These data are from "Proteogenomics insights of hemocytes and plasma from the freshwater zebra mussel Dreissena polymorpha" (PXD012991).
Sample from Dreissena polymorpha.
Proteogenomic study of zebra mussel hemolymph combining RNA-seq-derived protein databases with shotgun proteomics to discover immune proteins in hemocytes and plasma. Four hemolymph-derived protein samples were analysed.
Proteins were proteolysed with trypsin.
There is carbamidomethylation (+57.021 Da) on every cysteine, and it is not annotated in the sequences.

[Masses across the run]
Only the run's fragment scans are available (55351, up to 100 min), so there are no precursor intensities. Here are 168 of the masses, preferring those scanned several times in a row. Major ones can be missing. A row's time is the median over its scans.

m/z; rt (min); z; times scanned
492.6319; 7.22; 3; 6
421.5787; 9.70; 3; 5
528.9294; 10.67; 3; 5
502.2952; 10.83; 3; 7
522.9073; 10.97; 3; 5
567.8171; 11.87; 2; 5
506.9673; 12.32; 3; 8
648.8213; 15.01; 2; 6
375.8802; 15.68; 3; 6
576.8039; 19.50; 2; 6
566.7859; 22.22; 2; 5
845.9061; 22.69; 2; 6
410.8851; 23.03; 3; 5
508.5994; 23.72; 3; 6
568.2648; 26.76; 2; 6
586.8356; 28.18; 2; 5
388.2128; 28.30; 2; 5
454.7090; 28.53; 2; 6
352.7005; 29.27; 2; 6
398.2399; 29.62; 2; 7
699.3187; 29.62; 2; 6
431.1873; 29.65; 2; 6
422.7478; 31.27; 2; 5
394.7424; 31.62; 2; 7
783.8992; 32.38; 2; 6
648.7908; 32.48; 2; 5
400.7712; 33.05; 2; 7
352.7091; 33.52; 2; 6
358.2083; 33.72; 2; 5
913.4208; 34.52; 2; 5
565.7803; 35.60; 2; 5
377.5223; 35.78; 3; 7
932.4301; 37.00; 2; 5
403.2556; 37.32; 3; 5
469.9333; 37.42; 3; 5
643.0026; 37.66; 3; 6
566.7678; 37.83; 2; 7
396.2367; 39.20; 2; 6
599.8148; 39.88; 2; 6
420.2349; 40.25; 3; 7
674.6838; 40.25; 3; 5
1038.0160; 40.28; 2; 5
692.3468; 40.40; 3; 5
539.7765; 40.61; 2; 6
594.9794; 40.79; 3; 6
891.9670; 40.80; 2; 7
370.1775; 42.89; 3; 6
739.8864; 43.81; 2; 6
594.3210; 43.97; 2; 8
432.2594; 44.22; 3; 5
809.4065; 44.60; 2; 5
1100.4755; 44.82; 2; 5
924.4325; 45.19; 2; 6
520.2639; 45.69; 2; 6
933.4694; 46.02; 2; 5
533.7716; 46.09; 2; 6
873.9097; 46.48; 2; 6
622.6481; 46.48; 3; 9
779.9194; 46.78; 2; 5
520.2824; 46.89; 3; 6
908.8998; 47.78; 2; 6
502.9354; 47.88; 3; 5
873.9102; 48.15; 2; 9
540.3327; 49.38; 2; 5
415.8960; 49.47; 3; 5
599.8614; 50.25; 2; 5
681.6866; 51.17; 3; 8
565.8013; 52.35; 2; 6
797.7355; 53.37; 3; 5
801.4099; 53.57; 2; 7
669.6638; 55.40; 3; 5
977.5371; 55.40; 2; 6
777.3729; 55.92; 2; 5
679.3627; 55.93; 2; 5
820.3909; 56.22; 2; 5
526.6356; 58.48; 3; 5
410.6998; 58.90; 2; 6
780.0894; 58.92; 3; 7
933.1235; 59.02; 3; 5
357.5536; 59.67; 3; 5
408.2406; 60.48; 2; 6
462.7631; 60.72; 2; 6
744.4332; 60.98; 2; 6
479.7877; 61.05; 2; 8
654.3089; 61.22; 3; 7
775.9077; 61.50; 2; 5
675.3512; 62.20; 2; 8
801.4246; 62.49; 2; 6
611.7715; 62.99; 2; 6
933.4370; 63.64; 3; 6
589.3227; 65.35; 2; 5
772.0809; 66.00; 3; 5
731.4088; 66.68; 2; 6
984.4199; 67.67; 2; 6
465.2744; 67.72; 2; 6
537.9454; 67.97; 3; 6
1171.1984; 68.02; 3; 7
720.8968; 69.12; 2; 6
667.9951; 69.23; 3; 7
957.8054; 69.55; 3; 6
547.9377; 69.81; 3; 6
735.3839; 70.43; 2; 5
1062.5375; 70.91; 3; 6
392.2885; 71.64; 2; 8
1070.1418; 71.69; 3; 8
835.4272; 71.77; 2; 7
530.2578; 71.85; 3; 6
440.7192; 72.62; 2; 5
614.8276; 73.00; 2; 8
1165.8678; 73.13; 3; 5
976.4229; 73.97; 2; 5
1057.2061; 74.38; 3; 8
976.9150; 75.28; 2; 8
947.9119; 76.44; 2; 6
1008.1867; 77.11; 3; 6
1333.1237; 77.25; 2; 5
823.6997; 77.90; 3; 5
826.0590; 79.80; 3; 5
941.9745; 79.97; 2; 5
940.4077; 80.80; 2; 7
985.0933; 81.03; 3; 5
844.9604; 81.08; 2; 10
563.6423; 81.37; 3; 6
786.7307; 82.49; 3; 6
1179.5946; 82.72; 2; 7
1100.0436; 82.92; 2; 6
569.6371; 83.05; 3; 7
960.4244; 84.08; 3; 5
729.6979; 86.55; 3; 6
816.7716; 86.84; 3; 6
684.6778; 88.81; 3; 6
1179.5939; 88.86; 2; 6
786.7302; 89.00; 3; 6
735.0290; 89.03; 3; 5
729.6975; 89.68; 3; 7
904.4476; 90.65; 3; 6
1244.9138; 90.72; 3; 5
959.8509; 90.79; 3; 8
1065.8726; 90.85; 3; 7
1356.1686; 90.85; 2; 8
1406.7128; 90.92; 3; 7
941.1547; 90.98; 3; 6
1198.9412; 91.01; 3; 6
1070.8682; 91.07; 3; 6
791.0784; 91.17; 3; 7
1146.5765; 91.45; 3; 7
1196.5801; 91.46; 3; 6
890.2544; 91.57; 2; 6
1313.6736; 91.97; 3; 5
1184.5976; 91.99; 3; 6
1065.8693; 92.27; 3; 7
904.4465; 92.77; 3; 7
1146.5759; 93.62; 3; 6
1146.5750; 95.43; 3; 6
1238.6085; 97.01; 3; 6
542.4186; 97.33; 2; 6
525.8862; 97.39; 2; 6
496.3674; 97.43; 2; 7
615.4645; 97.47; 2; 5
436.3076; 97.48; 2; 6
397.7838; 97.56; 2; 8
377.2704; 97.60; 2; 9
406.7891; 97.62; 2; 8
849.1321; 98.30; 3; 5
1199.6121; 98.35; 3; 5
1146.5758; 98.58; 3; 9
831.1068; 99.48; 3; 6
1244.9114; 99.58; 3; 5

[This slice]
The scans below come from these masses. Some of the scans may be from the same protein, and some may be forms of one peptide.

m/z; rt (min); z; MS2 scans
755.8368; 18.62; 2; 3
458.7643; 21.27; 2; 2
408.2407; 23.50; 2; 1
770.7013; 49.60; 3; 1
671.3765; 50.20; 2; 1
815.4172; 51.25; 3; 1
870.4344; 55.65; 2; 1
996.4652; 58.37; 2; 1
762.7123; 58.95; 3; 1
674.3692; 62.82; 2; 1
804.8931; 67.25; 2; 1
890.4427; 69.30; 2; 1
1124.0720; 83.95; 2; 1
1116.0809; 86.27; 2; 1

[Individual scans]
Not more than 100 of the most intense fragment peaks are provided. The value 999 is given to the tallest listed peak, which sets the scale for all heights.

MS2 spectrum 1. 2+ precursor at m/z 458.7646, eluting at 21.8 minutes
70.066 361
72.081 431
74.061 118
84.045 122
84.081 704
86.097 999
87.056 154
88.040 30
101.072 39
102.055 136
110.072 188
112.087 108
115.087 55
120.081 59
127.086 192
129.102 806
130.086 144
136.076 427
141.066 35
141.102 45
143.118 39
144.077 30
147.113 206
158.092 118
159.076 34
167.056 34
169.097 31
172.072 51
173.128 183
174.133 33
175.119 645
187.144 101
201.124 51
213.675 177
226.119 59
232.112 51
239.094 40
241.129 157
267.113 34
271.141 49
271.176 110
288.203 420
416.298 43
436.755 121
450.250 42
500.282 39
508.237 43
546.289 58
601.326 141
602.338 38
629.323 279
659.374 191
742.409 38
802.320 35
Peptide candidates: {"TRLEEIR": 0.75, "none of these": 0.25}
Peaks accounted for: y1 at 175.119 | y2 at 288.203 | y4 at 546.289 | y5 at 659.374 | b4 at 500.282 | b5 at 629.323 | b6 at 742.409 | y1-NH3 at 158.092 | y2-NH3 at 271.176 | b2-NH3 at 241.129 | a1 at 74.061 | a5 at 601.326 | p-NH3++ at 450.250 | imm E-H2O at 84.045 | imm L/I at 86.097 | imm E at 102.055 | imm R-NH3 at 112.087

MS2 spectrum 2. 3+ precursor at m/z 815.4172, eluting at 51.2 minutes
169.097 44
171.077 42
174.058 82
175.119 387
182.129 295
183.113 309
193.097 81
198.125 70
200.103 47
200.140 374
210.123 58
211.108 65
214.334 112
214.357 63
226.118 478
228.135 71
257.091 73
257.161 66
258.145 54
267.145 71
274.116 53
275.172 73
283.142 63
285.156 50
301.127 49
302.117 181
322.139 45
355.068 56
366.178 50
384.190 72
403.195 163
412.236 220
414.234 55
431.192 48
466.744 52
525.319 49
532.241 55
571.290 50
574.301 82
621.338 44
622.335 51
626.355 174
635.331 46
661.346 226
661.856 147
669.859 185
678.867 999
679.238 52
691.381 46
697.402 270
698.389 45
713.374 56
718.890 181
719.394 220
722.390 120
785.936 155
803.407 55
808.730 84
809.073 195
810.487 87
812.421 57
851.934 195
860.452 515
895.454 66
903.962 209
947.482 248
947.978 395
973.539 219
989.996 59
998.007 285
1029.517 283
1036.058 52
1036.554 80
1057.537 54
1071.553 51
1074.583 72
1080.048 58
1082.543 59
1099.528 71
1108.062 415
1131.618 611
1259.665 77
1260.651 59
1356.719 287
Peptide candidates: {"QVGYTSSPGEGGIVNFKEFNRR with an M+2 precursor": 0.90}
From: Translocon-associated protein subunit beta (DPMN_114027, A0A9D4KIL4)
Peaks accounted for: y1 at 175.119 | y12++ at 718.890 | y15++ at 860.452 | y16++ at 903.962 | y17++ at 947.482 | y18++ at 998.007 | b2 at 228.135 | b3 at 285.156 | y14-NH3++ at 803.407 | y15-NH3++ at 851.934 | y16-NH3++ at 895.454 | y20-NH3++ at 1099.528 | b2-H2O at 210.123 | b2-NH3 at 211.108 | b3-H2O at 267.145 | b4-NH3 at 431.192 | b5-NH3 at 532.241 | a2 at 200.140 | a3 at 257.161 | p-NH3+++ at 809.073 | internal-GYT at 322.139 | y12++ M+1 at 719.394 | y17++ M+1 at 947.978

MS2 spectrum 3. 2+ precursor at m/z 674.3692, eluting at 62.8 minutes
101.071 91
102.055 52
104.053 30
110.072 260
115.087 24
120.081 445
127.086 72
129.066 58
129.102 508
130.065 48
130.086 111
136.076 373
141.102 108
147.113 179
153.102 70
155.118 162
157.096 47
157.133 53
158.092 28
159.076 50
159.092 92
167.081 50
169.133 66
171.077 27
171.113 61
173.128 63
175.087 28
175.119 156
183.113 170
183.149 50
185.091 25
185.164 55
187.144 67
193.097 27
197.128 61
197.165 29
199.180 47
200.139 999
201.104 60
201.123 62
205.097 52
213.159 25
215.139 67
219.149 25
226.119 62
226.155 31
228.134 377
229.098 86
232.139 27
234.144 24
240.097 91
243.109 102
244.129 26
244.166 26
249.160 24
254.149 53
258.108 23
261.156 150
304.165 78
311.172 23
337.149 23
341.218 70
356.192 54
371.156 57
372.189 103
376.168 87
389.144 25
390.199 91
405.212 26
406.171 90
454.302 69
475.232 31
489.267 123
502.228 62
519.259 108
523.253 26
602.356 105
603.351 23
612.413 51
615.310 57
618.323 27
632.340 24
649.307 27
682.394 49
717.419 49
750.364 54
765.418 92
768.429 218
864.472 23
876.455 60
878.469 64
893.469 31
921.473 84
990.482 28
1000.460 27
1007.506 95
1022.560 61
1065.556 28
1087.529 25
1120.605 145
Peptide candidates: {"NILNQYLVENK": 0.99}
From: Translocon-associated protein subunit beta (DPMN_114027, A0A9D4KIL4)
Peaks accounted for: y1 at 147.113 | y2 at 261.156 | y3 at 390.199 | y4 at 489.267 | y5 at 602.356 | y6 at 765.418 | y7 at 893.469 | y8 at 1007.506 | y9 at 1120.605 | b2 at 228.134 | b3 at 341.218 | y1-H2O at 129.102 | y1-NH3 at 130.086 | y2-NH3 at 244.129 | y3-H2O at 372.189 | y7-NH3 at 876.455 | y8-NH3 at 990.482 | a2 at 200.139 | internal-LNQ at 356.192 | internal-QYL at 405.212 | internal-NQY at 406.171 | internal-LNQY at 519.259 | imm Q at 101.071 | imm E at 102.055 | imm Y at 136.076

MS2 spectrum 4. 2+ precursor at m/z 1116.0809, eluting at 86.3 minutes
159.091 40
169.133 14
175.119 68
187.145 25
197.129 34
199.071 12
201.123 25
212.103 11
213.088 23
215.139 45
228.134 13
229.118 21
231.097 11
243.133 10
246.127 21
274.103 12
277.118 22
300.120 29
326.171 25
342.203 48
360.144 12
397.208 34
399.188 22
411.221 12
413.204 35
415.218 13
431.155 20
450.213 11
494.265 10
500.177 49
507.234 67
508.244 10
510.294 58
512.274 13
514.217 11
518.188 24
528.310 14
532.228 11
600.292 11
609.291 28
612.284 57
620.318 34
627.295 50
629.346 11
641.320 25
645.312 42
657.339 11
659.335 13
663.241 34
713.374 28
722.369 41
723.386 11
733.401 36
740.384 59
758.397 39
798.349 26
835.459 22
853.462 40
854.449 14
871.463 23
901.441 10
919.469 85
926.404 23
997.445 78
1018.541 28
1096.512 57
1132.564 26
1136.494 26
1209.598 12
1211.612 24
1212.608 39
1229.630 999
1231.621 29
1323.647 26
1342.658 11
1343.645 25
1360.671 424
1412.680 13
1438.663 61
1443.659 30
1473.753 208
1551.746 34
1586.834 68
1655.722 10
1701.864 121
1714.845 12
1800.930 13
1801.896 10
Peptide candidates: {"LTESVDLLMPNVGEIIGGSMR": 0.90}
From: Asparagine--tRNA ligase, cytoplasmic (DPMN_115453, A0A9D4QSH3)
Peaks accounted for: y1 at 175.119 | y4 at 450.213 | y5 at 507.234 | y6 at 620.318 | y7 at 733.401 | y9 at 919.469 | y10 at 1018.541 | y12 at 1229.630 | y13 at 1360.671 | y14 at 1473.753 | y15 at 1586.834 | y16 at 1701.864 | y17 at 1800.930 | b2 at 215.139 | b6 at 645.312 | b7 at 758.397 | y12-H2O at 1211.612 | y12-NH3 at 1212.608 | y13-H2O at 1342.658 | y13-NH3 at 1343.645 | b2-H2O at 197.129 | b3-H2O at 326.171 | b4-H2O at 413.204 | b5-H2O at 512.274 | b6-H2O at 627.295 | b7-H2O at 740.384 | b8-H2O at 853.462 | a2 at 187.145 | internal-DL-CO at 201.123 | internal-PN at 212.103 | internal-TE-H2O at 213.088 | internal-IGG at 228.134 | internal-DL at 229.118 | internal-TE at 231.097 | internal-EI at 243.133 | internal-DLL at 342.203 | internal-SVDL at 415.218

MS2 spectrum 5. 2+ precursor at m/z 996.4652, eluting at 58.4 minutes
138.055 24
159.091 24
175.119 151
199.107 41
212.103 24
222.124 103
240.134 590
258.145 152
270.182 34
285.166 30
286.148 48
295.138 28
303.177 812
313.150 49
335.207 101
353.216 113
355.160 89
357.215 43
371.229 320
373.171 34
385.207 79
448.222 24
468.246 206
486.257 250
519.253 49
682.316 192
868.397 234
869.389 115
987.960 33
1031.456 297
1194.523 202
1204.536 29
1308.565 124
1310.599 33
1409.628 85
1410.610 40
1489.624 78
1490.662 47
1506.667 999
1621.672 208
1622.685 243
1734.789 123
Peptide candidates: {"EKIDPTNYYWYTDQR": 0.99}
From: Asparagine--tRNA ligase, cytoplasmic (DPMN_115453, A0A9D4QSH3)
Peaks accounted for: y1 at 175.119 | y2 at 303.177 | y4 at 519.253 | y5 at 682.316 | y6 at 868.397 | y7 at 1031.456 | y8 at 1194.523 | y9 at 1308.565 | y10 at 1409.628 | y11 at 1506.667 | y13 at 1734.789 | b2 at 258.145 | b3 at 371.229 | b4 at 486.257 | b10 at 1310.599 | y2-H2O at 285.166 | y2-NH3 at 286.148 | y11-NH3 at 1489.624 | b2-H2O at 240.134 | b3-H2O at 353.216 | b4-H2O at 468.246 | p-NH3++ at 987.960 | internal-PT at 199.107 | internal-PTN-H2O at 295.138 | internal-PTN at 313.150 | internal-KID at 357.215 | imm W at 159.091

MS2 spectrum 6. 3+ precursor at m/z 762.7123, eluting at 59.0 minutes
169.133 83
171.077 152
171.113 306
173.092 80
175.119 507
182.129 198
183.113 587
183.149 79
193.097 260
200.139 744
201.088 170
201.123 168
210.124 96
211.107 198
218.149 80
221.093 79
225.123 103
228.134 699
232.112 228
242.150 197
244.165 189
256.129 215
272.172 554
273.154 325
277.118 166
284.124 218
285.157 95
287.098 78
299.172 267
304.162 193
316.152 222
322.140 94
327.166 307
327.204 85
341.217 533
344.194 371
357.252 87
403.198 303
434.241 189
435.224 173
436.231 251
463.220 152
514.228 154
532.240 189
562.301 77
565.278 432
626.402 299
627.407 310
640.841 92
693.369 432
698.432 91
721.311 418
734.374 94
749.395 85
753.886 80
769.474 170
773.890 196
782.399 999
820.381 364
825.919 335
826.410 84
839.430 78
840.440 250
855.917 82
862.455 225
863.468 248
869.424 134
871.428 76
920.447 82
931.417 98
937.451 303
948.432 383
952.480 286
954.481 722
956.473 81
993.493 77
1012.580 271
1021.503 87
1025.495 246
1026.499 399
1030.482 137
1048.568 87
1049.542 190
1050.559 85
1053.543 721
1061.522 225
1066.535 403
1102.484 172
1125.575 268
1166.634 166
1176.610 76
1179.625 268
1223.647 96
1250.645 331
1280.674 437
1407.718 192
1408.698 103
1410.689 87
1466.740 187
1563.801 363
Peptide candidates: {"QVGYTSSPGEGGIVNFKEFNR": 0.99}
From: Translocon-associated protein subunit beta (DPMN_114027, A0A9D4KIL4)
Peaks accounted for: y1 at 175.119 | y3 at 436.231 | y4 at 565.278 | y5 at 693.369 | y6 at 840.440 | y7 at 954.481 | y8 at 1053.543 | y9 at 1166.634 | y10 at 1223.647 | y11 at 1280.674 | y11++ at 640.841 | y13 at 1466.740 | y14 at 1563.801 | y14++ at 782.399 | y15++ at 825.919 | y16++ at 869.424 | b2 at 228.134 | b3 at 285.157 | b8 at 820.381 | y7-NH3 at 937.451 | y14-NH3++ at 773.890 | b2-H2O at 210.124 | b2-NH3 at 211.107 | b5-NH3 at 532.240 | b12-H2O at 1102.484 | a2 at 200.139 | internal-PGE at 284.124 | internal-GYT at 322.140 | internal-IVN at 327.204

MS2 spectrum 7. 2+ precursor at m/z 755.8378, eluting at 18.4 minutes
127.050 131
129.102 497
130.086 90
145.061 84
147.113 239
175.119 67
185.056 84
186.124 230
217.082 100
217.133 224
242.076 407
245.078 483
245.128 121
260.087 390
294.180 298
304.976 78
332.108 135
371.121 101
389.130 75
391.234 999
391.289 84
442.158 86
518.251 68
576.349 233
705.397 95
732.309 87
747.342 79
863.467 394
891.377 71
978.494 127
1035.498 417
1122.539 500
Peptide candidates: {"GSDESGDGTEGKPFK": 0.99}
From: Asparagine--tRNA ligase, cytoplasmic (DPMN_115453, A0A9D4QSH3)
Peaks accounted for: y1 at 147.113 | y2 at 294.180 | y3 at 391.234 | y5 at 576.349 | y6 at 705.397 | y8 at 863.467 | y9 at 978.494 | y10 at 1035.498 | y10++ at 518.251 | y11 at 1122.539 | b2 at 145.061 | b3 at 260.087 | b4 at 389.130 | y1-H2O at 129.102 | y1-NH3 at 130.086 | b2-H2O at 127.050 | b3-H2O at 242.076 | b4-H2O at 371.121 | internal-GK at 186.124 | internal-ES at 217.082 | internal-PF-CO at 217.133 | internal-DE at 245.078 | internal-PF at 245.128 | internal-SDE at 332.108

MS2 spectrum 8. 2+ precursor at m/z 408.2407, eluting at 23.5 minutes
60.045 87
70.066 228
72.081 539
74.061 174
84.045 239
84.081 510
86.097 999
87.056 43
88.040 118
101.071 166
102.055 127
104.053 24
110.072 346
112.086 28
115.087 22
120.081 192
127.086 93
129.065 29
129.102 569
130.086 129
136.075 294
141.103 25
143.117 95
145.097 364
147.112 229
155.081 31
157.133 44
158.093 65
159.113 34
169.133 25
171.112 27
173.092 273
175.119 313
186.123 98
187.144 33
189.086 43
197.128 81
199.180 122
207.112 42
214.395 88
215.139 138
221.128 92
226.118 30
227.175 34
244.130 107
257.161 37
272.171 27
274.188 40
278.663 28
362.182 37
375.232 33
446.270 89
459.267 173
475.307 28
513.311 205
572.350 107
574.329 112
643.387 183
Peptide candidates: {"TAALGVQR": 0.98}
From: Myosin motor domain-containing protein (DPMN_028557, A0A9D4LXH1)
Peaks accounted for: y1 at 175.119 | y4 at 459.267 | y5 at 572.350 | y6 at 643.387 | b2 at 173.092 | b3 at 244.130 | y1-NH3 at 158.093 | b2-H2O at 155.081 | b3-H2O at 226.118 | a1 at 74.061 | a2 at 145.097 | internal-LG-CO at 143.117 | internal-LG at 171.112 | imm V at 72.081 | imm Q-NH3 at 84.045 | imm L/I at 86.097 | imm Q at 101.071 | imm R-NH3 at 112.086

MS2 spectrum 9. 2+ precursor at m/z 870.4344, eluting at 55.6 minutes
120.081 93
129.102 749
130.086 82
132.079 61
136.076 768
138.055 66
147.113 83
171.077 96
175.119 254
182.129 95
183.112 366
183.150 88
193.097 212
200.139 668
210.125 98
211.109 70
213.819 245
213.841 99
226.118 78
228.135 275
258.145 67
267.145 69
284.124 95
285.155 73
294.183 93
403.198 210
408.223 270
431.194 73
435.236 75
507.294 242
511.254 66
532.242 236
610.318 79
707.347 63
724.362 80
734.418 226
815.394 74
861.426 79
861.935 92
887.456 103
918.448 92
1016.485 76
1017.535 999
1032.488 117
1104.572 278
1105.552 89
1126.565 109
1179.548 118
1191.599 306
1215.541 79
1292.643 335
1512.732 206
Against scan 6, the neutral mass is about 546.26 Da lighter. The peaks in common include that scan's b2 and b3. Shifted by that mass: that scan's y5 to 147.113 (y1 here), y6 to 294.183 (y2 here), y7 to 408.223 (y3 here), y8 to 507.294 (y4 here), y11 to 734.418 (y7 here).
Peptide candidates: {"QVGYTSSPGEGGIVNFK": 0.99}
From: Translocon-associated protein subunit beta (DPMN_114027, A0A9D4KIL4)
Peaks accounted for: y1 at 147.113 | y2 at 294.183 | y3 at 408.223 | y4 at 507.294 | y7 at 734.418 | y10 at 1017.535 | y11 at 1104.572 | y12 at 1191.599 | y13 at 1292.643 | y15 at 1512.732 | b2 at 228.135 | b3 at 285.155 | y1-H2O at 129.102 | y1-NH3 at 130.086 | b2-H2O at 210.125 | b2-NH3 at 211.109 | b3-H2O at 267.145 | b4-NH3 at 431.194 | b5-NH3 at 532.242 | a2 at 200.139 | p-H2O++ at 861.426 | internal-PGE at 284.124 | internal-PGEGGI at 511.254 | imm F at 120.081 | imm Y at 136.076 | p-H2O++ M+1 at 861.935

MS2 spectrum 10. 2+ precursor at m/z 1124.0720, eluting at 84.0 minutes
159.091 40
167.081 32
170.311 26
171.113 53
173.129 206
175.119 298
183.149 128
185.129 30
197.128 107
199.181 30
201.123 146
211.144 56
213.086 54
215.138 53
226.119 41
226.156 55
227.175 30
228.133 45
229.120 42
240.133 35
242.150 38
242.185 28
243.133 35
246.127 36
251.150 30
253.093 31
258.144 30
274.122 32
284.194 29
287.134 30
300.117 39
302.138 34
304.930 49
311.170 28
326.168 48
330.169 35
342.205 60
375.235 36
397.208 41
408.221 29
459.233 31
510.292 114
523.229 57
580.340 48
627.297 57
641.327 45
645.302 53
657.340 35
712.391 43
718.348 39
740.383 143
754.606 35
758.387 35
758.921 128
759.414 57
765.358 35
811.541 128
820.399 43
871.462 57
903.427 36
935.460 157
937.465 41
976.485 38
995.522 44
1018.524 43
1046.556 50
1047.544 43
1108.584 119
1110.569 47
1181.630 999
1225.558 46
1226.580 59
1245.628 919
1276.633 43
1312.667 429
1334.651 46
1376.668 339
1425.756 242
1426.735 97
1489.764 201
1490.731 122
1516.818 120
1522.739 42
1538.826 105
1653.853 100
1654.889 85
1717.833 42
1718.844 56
Relative to scan 4, this peptide measures about 15.98 Da heavier. Shared peaks include that scan's b2, b6, b7 and y1. Shifted by that mass: scan 4's y5 to 523.229, y9 to 935.460, y12 to 1245.628, y13 to 1376.668, y14 to 1489.764.
Peptide candidates: {"LTESVDLLMPNVGEIIGGSM(ox)R": 0.90}
From: Asparagine--tRNA ligase, cytoplasmic (DPMN_115453, A0A9D4QSH3)
Peaks accounted for: y1 at 175.119 | y5 at 523.229 | y9 at 935.460 | y12 at 1245.628 | y13 at 1376.668 | y14 at 1489.764 | y16 at 1717.833 | b2 at 215.138 | b6 at 645.302 | b7 at 758.387 | b8 at 871.462 | b12 at 1312.667 | y5-CH4SO at 459.233 | y12-CH4SO at 1181.630 | y14-CH4SO at 1425.756 | y15-CH4SO at 1538.826 | y16-CH4SO at 1653.853 | b2-H2O at 197.128 | b3-H2O at 326.168 | b6-H2O at 627.297 | b7-H2O at 740.383 | internal-IGG at 228.133 | internal-IIG at 284.194 | internal-PNV at 311.170 | y16 M+1 at 1718.844

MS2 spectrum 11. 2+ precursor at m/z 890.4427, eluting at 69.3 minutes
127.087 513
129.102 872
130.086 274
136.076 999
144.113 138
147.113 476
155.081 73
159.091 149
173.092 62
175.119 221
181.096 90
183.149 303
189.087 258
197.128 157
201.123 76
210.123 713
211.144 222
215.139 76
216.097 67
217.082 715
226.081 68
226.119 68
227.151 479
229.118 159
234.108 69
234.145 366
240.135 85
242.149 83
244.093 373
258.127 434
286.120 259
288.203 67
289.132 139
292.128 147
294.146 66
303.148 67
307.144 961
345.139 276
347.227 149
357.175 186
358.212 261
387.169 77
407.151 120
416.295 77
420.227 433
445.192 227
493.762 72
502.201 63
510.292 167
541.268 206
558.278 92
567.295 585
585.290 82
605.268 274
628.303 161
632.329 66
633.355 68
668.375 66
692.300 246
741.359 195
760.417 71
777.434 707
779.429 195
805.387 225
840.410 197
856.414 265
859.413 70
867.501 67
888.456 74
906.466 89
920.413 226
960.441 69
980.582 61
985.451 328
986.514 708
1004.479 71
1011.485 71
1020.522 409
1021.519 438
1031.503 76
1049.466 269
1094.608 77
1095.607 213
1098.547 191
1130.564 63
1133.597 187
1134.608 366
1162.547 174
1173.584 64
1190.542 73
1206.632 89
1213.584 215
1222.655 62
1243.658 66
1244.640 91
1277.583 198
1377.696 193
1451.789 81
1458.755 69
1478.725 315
Peptide candidates: {"K(carb)MTDQINEPIFLCK": 0.85, "none of these": 0.15}
From: Asparagine--tRNA ligase, cytoplasmic (DPMN_115453, A0A9D4QSH3)
Peaks accounted for: y1 at 147.113 | y2 at 307.144 | y3 at 420.227 | y4 at 567.295 | y6 at 777.434 | y7 at 906.466 | y8 at 1020.522 | y9 at 1133.597 | b2 at 303.148 | b10 at 1213.584 | y1-H2O at 129.102 | y1-NH3 at 130.086 | y2-H2O at 289.132 | y7-H2O at 888.456 | y10-H2O at 1243.658 | y10-NH3 at 1244.640 | b2-NH3 at 286.120 | b3-NH3 at 387.169 | b4-NH3 at 502.201 | b8-H2O at 985.451 | a1 at 144.113 | internal-TDQ at 345.139 | internal-DQI at 357.175 | internal-PIF at 358.212 | y8 M+1 at 1021.519

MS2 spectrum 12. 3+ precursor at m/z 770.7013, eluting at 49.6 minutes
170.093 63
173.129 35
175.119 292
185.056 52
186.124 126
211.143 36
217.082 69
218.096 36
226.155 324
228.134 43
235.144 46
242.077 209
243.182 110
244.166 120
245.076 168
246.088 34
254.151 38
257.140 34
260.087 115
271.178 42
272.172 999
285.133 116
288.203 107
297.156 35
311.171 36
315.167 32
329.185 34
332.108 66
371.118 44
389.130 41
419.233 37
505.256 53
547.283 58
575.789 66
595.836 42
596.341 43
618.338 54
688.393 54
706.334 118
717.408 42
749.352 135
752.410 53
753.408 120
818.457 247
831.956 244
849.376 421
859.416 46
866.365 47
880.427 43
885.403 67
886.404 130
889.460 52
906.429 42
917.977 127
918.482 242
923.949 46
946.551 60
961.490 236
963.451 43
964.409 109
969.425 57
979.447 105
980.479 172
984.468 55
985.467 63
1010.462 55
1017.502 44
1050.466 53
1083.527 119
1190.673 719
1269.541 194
Relative to scan 7, this peptide measures about 799.42 Da heavier. Shared peaks include that scan's b3 and b4. Moved by the same mass, divided by the ion's charge: that scan's y1 to 946.551 (y8 here), y3 to 1190.673 (y10 here), y10++ to 917.977 (y17++ here).
Peptide candidates: {"GSDESGDGTEGKPFKTVIQAMR": 0.90}
From: Asparagine--tRNA ligase, cytoplasmic (DPMN_115453, A0A9D4QSH3)
Peaks accounted for: y1 at 175.119 | y4 at 505.256 | y5 at 618.338 | y6 at 717.408 | y7 at 818.457 | y8 at 946.551 | y10 at 1190.673 | y10++ at 595.836 | y12++ at 688.393 | y15++ at 831.956 | y16++ at 889.460 | y17++ at 917.977 | y18++ at 961.490 | y20++ at 1083.527 | b3 at 260.087 | b4 at 389.130 | y19-NH3++ at 1017.502 | b3-H2O at 242.077 | b4-H2O at 371.118 | internal-EGK-H2O at 297.156 | internal-EGK at 315.167 | internal-SDE at 332.108 | y10++ M+1 at 596.341 | y17++ M+1 at 918.482

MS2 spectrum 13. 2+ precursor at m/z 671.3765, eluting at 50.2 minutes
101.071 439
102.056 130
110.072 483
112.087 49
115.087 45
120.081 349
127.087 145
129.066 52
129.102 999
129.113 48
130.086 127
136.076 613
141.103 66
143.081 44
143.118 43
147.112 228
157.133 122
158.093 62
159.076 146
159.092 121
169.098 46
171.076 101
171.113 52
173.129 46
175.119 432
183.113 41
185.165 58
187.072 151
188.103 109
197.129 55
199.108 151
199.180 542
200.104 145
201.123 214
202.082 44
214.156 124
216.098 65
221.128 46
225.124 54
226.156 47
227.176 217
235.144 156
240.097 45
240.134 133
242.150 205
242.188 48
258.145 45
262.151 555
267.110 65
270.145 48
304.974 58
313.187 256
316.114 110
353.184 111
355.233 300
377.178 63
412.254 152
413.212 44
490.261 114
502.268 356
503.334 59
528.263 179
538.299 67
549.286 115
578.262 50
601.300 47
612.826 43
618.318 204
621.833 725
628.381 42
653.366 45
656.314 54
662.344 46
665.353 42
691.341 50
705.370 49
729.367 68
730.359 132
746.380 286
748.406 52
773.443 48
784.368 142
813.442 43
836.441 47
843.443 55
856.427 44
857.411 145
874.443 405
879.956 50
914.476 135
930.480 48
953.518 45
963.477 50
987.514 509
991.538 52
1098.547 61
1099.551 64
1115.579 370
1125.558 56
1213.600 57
Peptide candidates: {"IIQLQQQLDSR": 0.99}
From: Myosin motor domain-containing protein (DPMN_028557, A0A9D4LXH1)
Peaks accounted for: y1 at 175.119 | y2 at 262.151 | y3 at 377.178 | y4 at 490.261 | y5 at 618.318 | y6 at 746.380 | y7 at 874.443 | y8 at 987.514 | y9 at 1115.579 | b2 at 227.176 | b3 at 355.233 | y1-NH3 at 158.093 | y5-NH3 at 601.300 | y7-H2O at 856.427 | y7-NH3 at 857.411 | y9-NH3 at 1098.547 | y9-H2O++ at 549.286 | a2 at 199.180 | imm Q at 101.071 | imm R-NH3 at 112.087 | imm R at 129.113 | y9-NH3 M+1 at 1099.551

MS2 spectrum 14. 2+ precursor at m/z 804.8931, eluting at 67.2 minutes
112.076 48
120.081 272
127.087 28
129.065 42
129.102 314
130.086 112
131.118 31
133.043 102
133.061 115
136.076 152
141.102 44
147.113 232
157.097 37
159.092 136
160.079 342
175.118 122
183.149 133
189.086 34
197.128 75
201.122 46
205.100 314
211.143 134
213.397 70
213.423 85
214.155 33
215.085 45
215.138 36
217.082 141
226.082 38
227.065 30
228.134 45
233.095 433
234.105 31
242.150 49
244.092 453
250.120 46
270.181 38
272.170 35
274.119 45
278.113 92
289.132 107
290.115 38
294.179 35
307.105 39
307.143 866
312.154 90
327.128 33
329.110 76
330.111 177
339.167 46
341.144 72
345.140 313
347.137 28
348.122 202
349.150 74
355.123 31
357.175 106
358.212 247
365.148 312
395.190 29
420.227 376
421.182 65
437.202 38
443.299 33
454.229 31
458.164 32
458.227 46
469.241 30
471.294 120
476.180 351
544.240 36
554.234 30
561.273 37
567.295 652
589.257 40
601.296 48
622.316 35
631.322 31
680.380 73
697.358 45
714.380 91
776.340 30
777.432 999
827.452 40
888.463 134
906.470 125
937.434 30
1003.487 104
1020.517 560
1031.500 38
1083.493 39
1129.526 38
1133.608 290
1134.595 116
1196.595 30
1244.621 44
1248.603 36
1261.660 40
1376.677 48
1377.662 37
Against scan 11, this peptide measures about 171.10 Da lighter. Shared peaks include that scan's y1, y2, y3, y4, y6, y7, y8 and y9.
Peptide candidates: {"MTDQINEPIFLCK": 0.99}
From: Asparagine--tRNA ligase, cytoplasmic (DPMN_115453, A0A9D4QSH3)
Peaks accounted for: y1 at 147.113 | y2 at 307.143 | y3 at 420.227 | y4 at 567.295 | y5 at 680.380 | y6 at 777.432 | y7 at 906.470 | y8 at 1020.517 | y9 at 1133.608 | y10 at 1261.660 | y11 at 1376.677 | b2 at 233.095 | b3 at 348.122 | b4 at 476.180 | y1-H2O at 129.102 | y1-NH3 at 130.086 | y2-H2O at 289.132 | y2-NH3 at 290.115 | y7-H2O at 888.463 | y8-NH3 at 1003.487 | b2-H2O at 215.085 | b3-H2O at 330.111 | a2 at 205.100 | internal-PI-CO at 183.149 | internal-TD-CO at 189.086 | internal-PI at 211.143 | internal-QI-CO at 214.155 | internal-TD at 217.082 | internal-IN at 228.134 | internal-QI at 242.150 | internal-DQ at 244.092 | internal-LC at 274.119 | internal-TDQ-H2O at 327.128 | internal-NEP at 341.144 | internal-TDQ at 345.140 | internal-DQI at 357.175 | internal-PIF at 358.212 | internal-INEP at 454.229 | internal-TDQI at 458.227 | internal-PIFL at 471.294 | internal-PIFLC at 631.322 | imm F at 120.081 | imm C(cam) at 133.043

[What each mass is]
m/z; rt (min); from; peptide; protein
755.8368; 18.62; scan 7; GSDESGDGTEGKPFK; Asparagine--tRNA ligase, cytoplasmic (A0A9D4QSH3)
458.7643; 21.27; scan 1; TRLEEIR (uncertain); -
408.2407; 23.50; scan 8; TAALGVQR; Myosin motor domain-containing protein (A0A9D4LXH1)
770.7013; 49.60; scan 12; GSDESGDGTEGKPFKTVIQAMR; Asparagine--tRNA ligase, cytoplasmic (A0A9D4QSH3)
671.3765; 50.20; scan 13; IIQLQQQLDSR; Myosin motor domain-containing protein (A0A9D4LXH1)
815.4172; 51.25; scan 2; QVGYTSSPGEGGIVNFKEFNRR with an M+2 precursor; Translocon-associated protein subunit beta (A0A9D4KIL4)
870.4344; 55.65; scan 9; QVGYTSSPGEGGIVNFK; Translocon-associated protein subunit beta (A0A9D4KIL4)
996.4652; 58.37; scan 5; EKIDPTNYYWYTDQR; Asparagine--tRNA ligase, cytoplasmic (A0A9D4QSH3)
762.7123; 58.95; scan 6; QVGYTSSPGEGGIVNFKEFNR; Translocon-associated protein subunit beta (A0A9D4KIL4)
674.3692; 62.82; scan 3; NILNQYLVENK; Translocon-associated protein subunit beta (A0A9D4KIL4)
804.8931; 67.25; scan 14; MTDQINEPIFLCK; Asparagine--tRNA ligase, cytoplasmic (A0A9D4QSH3)
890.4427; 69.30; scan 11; K(carb)MTDQINEPIFLCK; Asparagine--tRNA ligase, cytoplasmic (A0A9D4QSH3)
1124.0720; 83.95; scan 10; LTESVDLLMPNVGEIIGGSM(ox)R; Asparagine--tRNA ligase, cytoplasmic (A0A9D4QSH3)
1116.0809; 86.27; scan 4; LTESVDLLMPNVGEIIGGSMR; Asparagine--tRNA ligase, cytoplasmic (A0A9D4QSH3)

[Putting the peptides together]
- Scans 2, 3, 6 and 9: 4 peptides of Translocon-associated protein subunit beta (DPMN_114027, A0A9D4KIL4). These scans cover residues 33-43 and 127-148 of its 188 residues.
- Scans 4, 5, 7, 10, 11, 12 and 14: 6 peptides of Asparagine--tRNA ligase, cytoplasmic (DPMN_115453, A0A9D4QSH3). These scans cover residues 23-44, 435-448, 467-487 and 501-515 of its 557 residues.
- Scans 8 and 13: 2 peptides of Myosin motor domain-containing protein (DPMN_028557, A0A9D4LXH1). These scans cover residues 796-803 and 934-944 of its 1504 residues.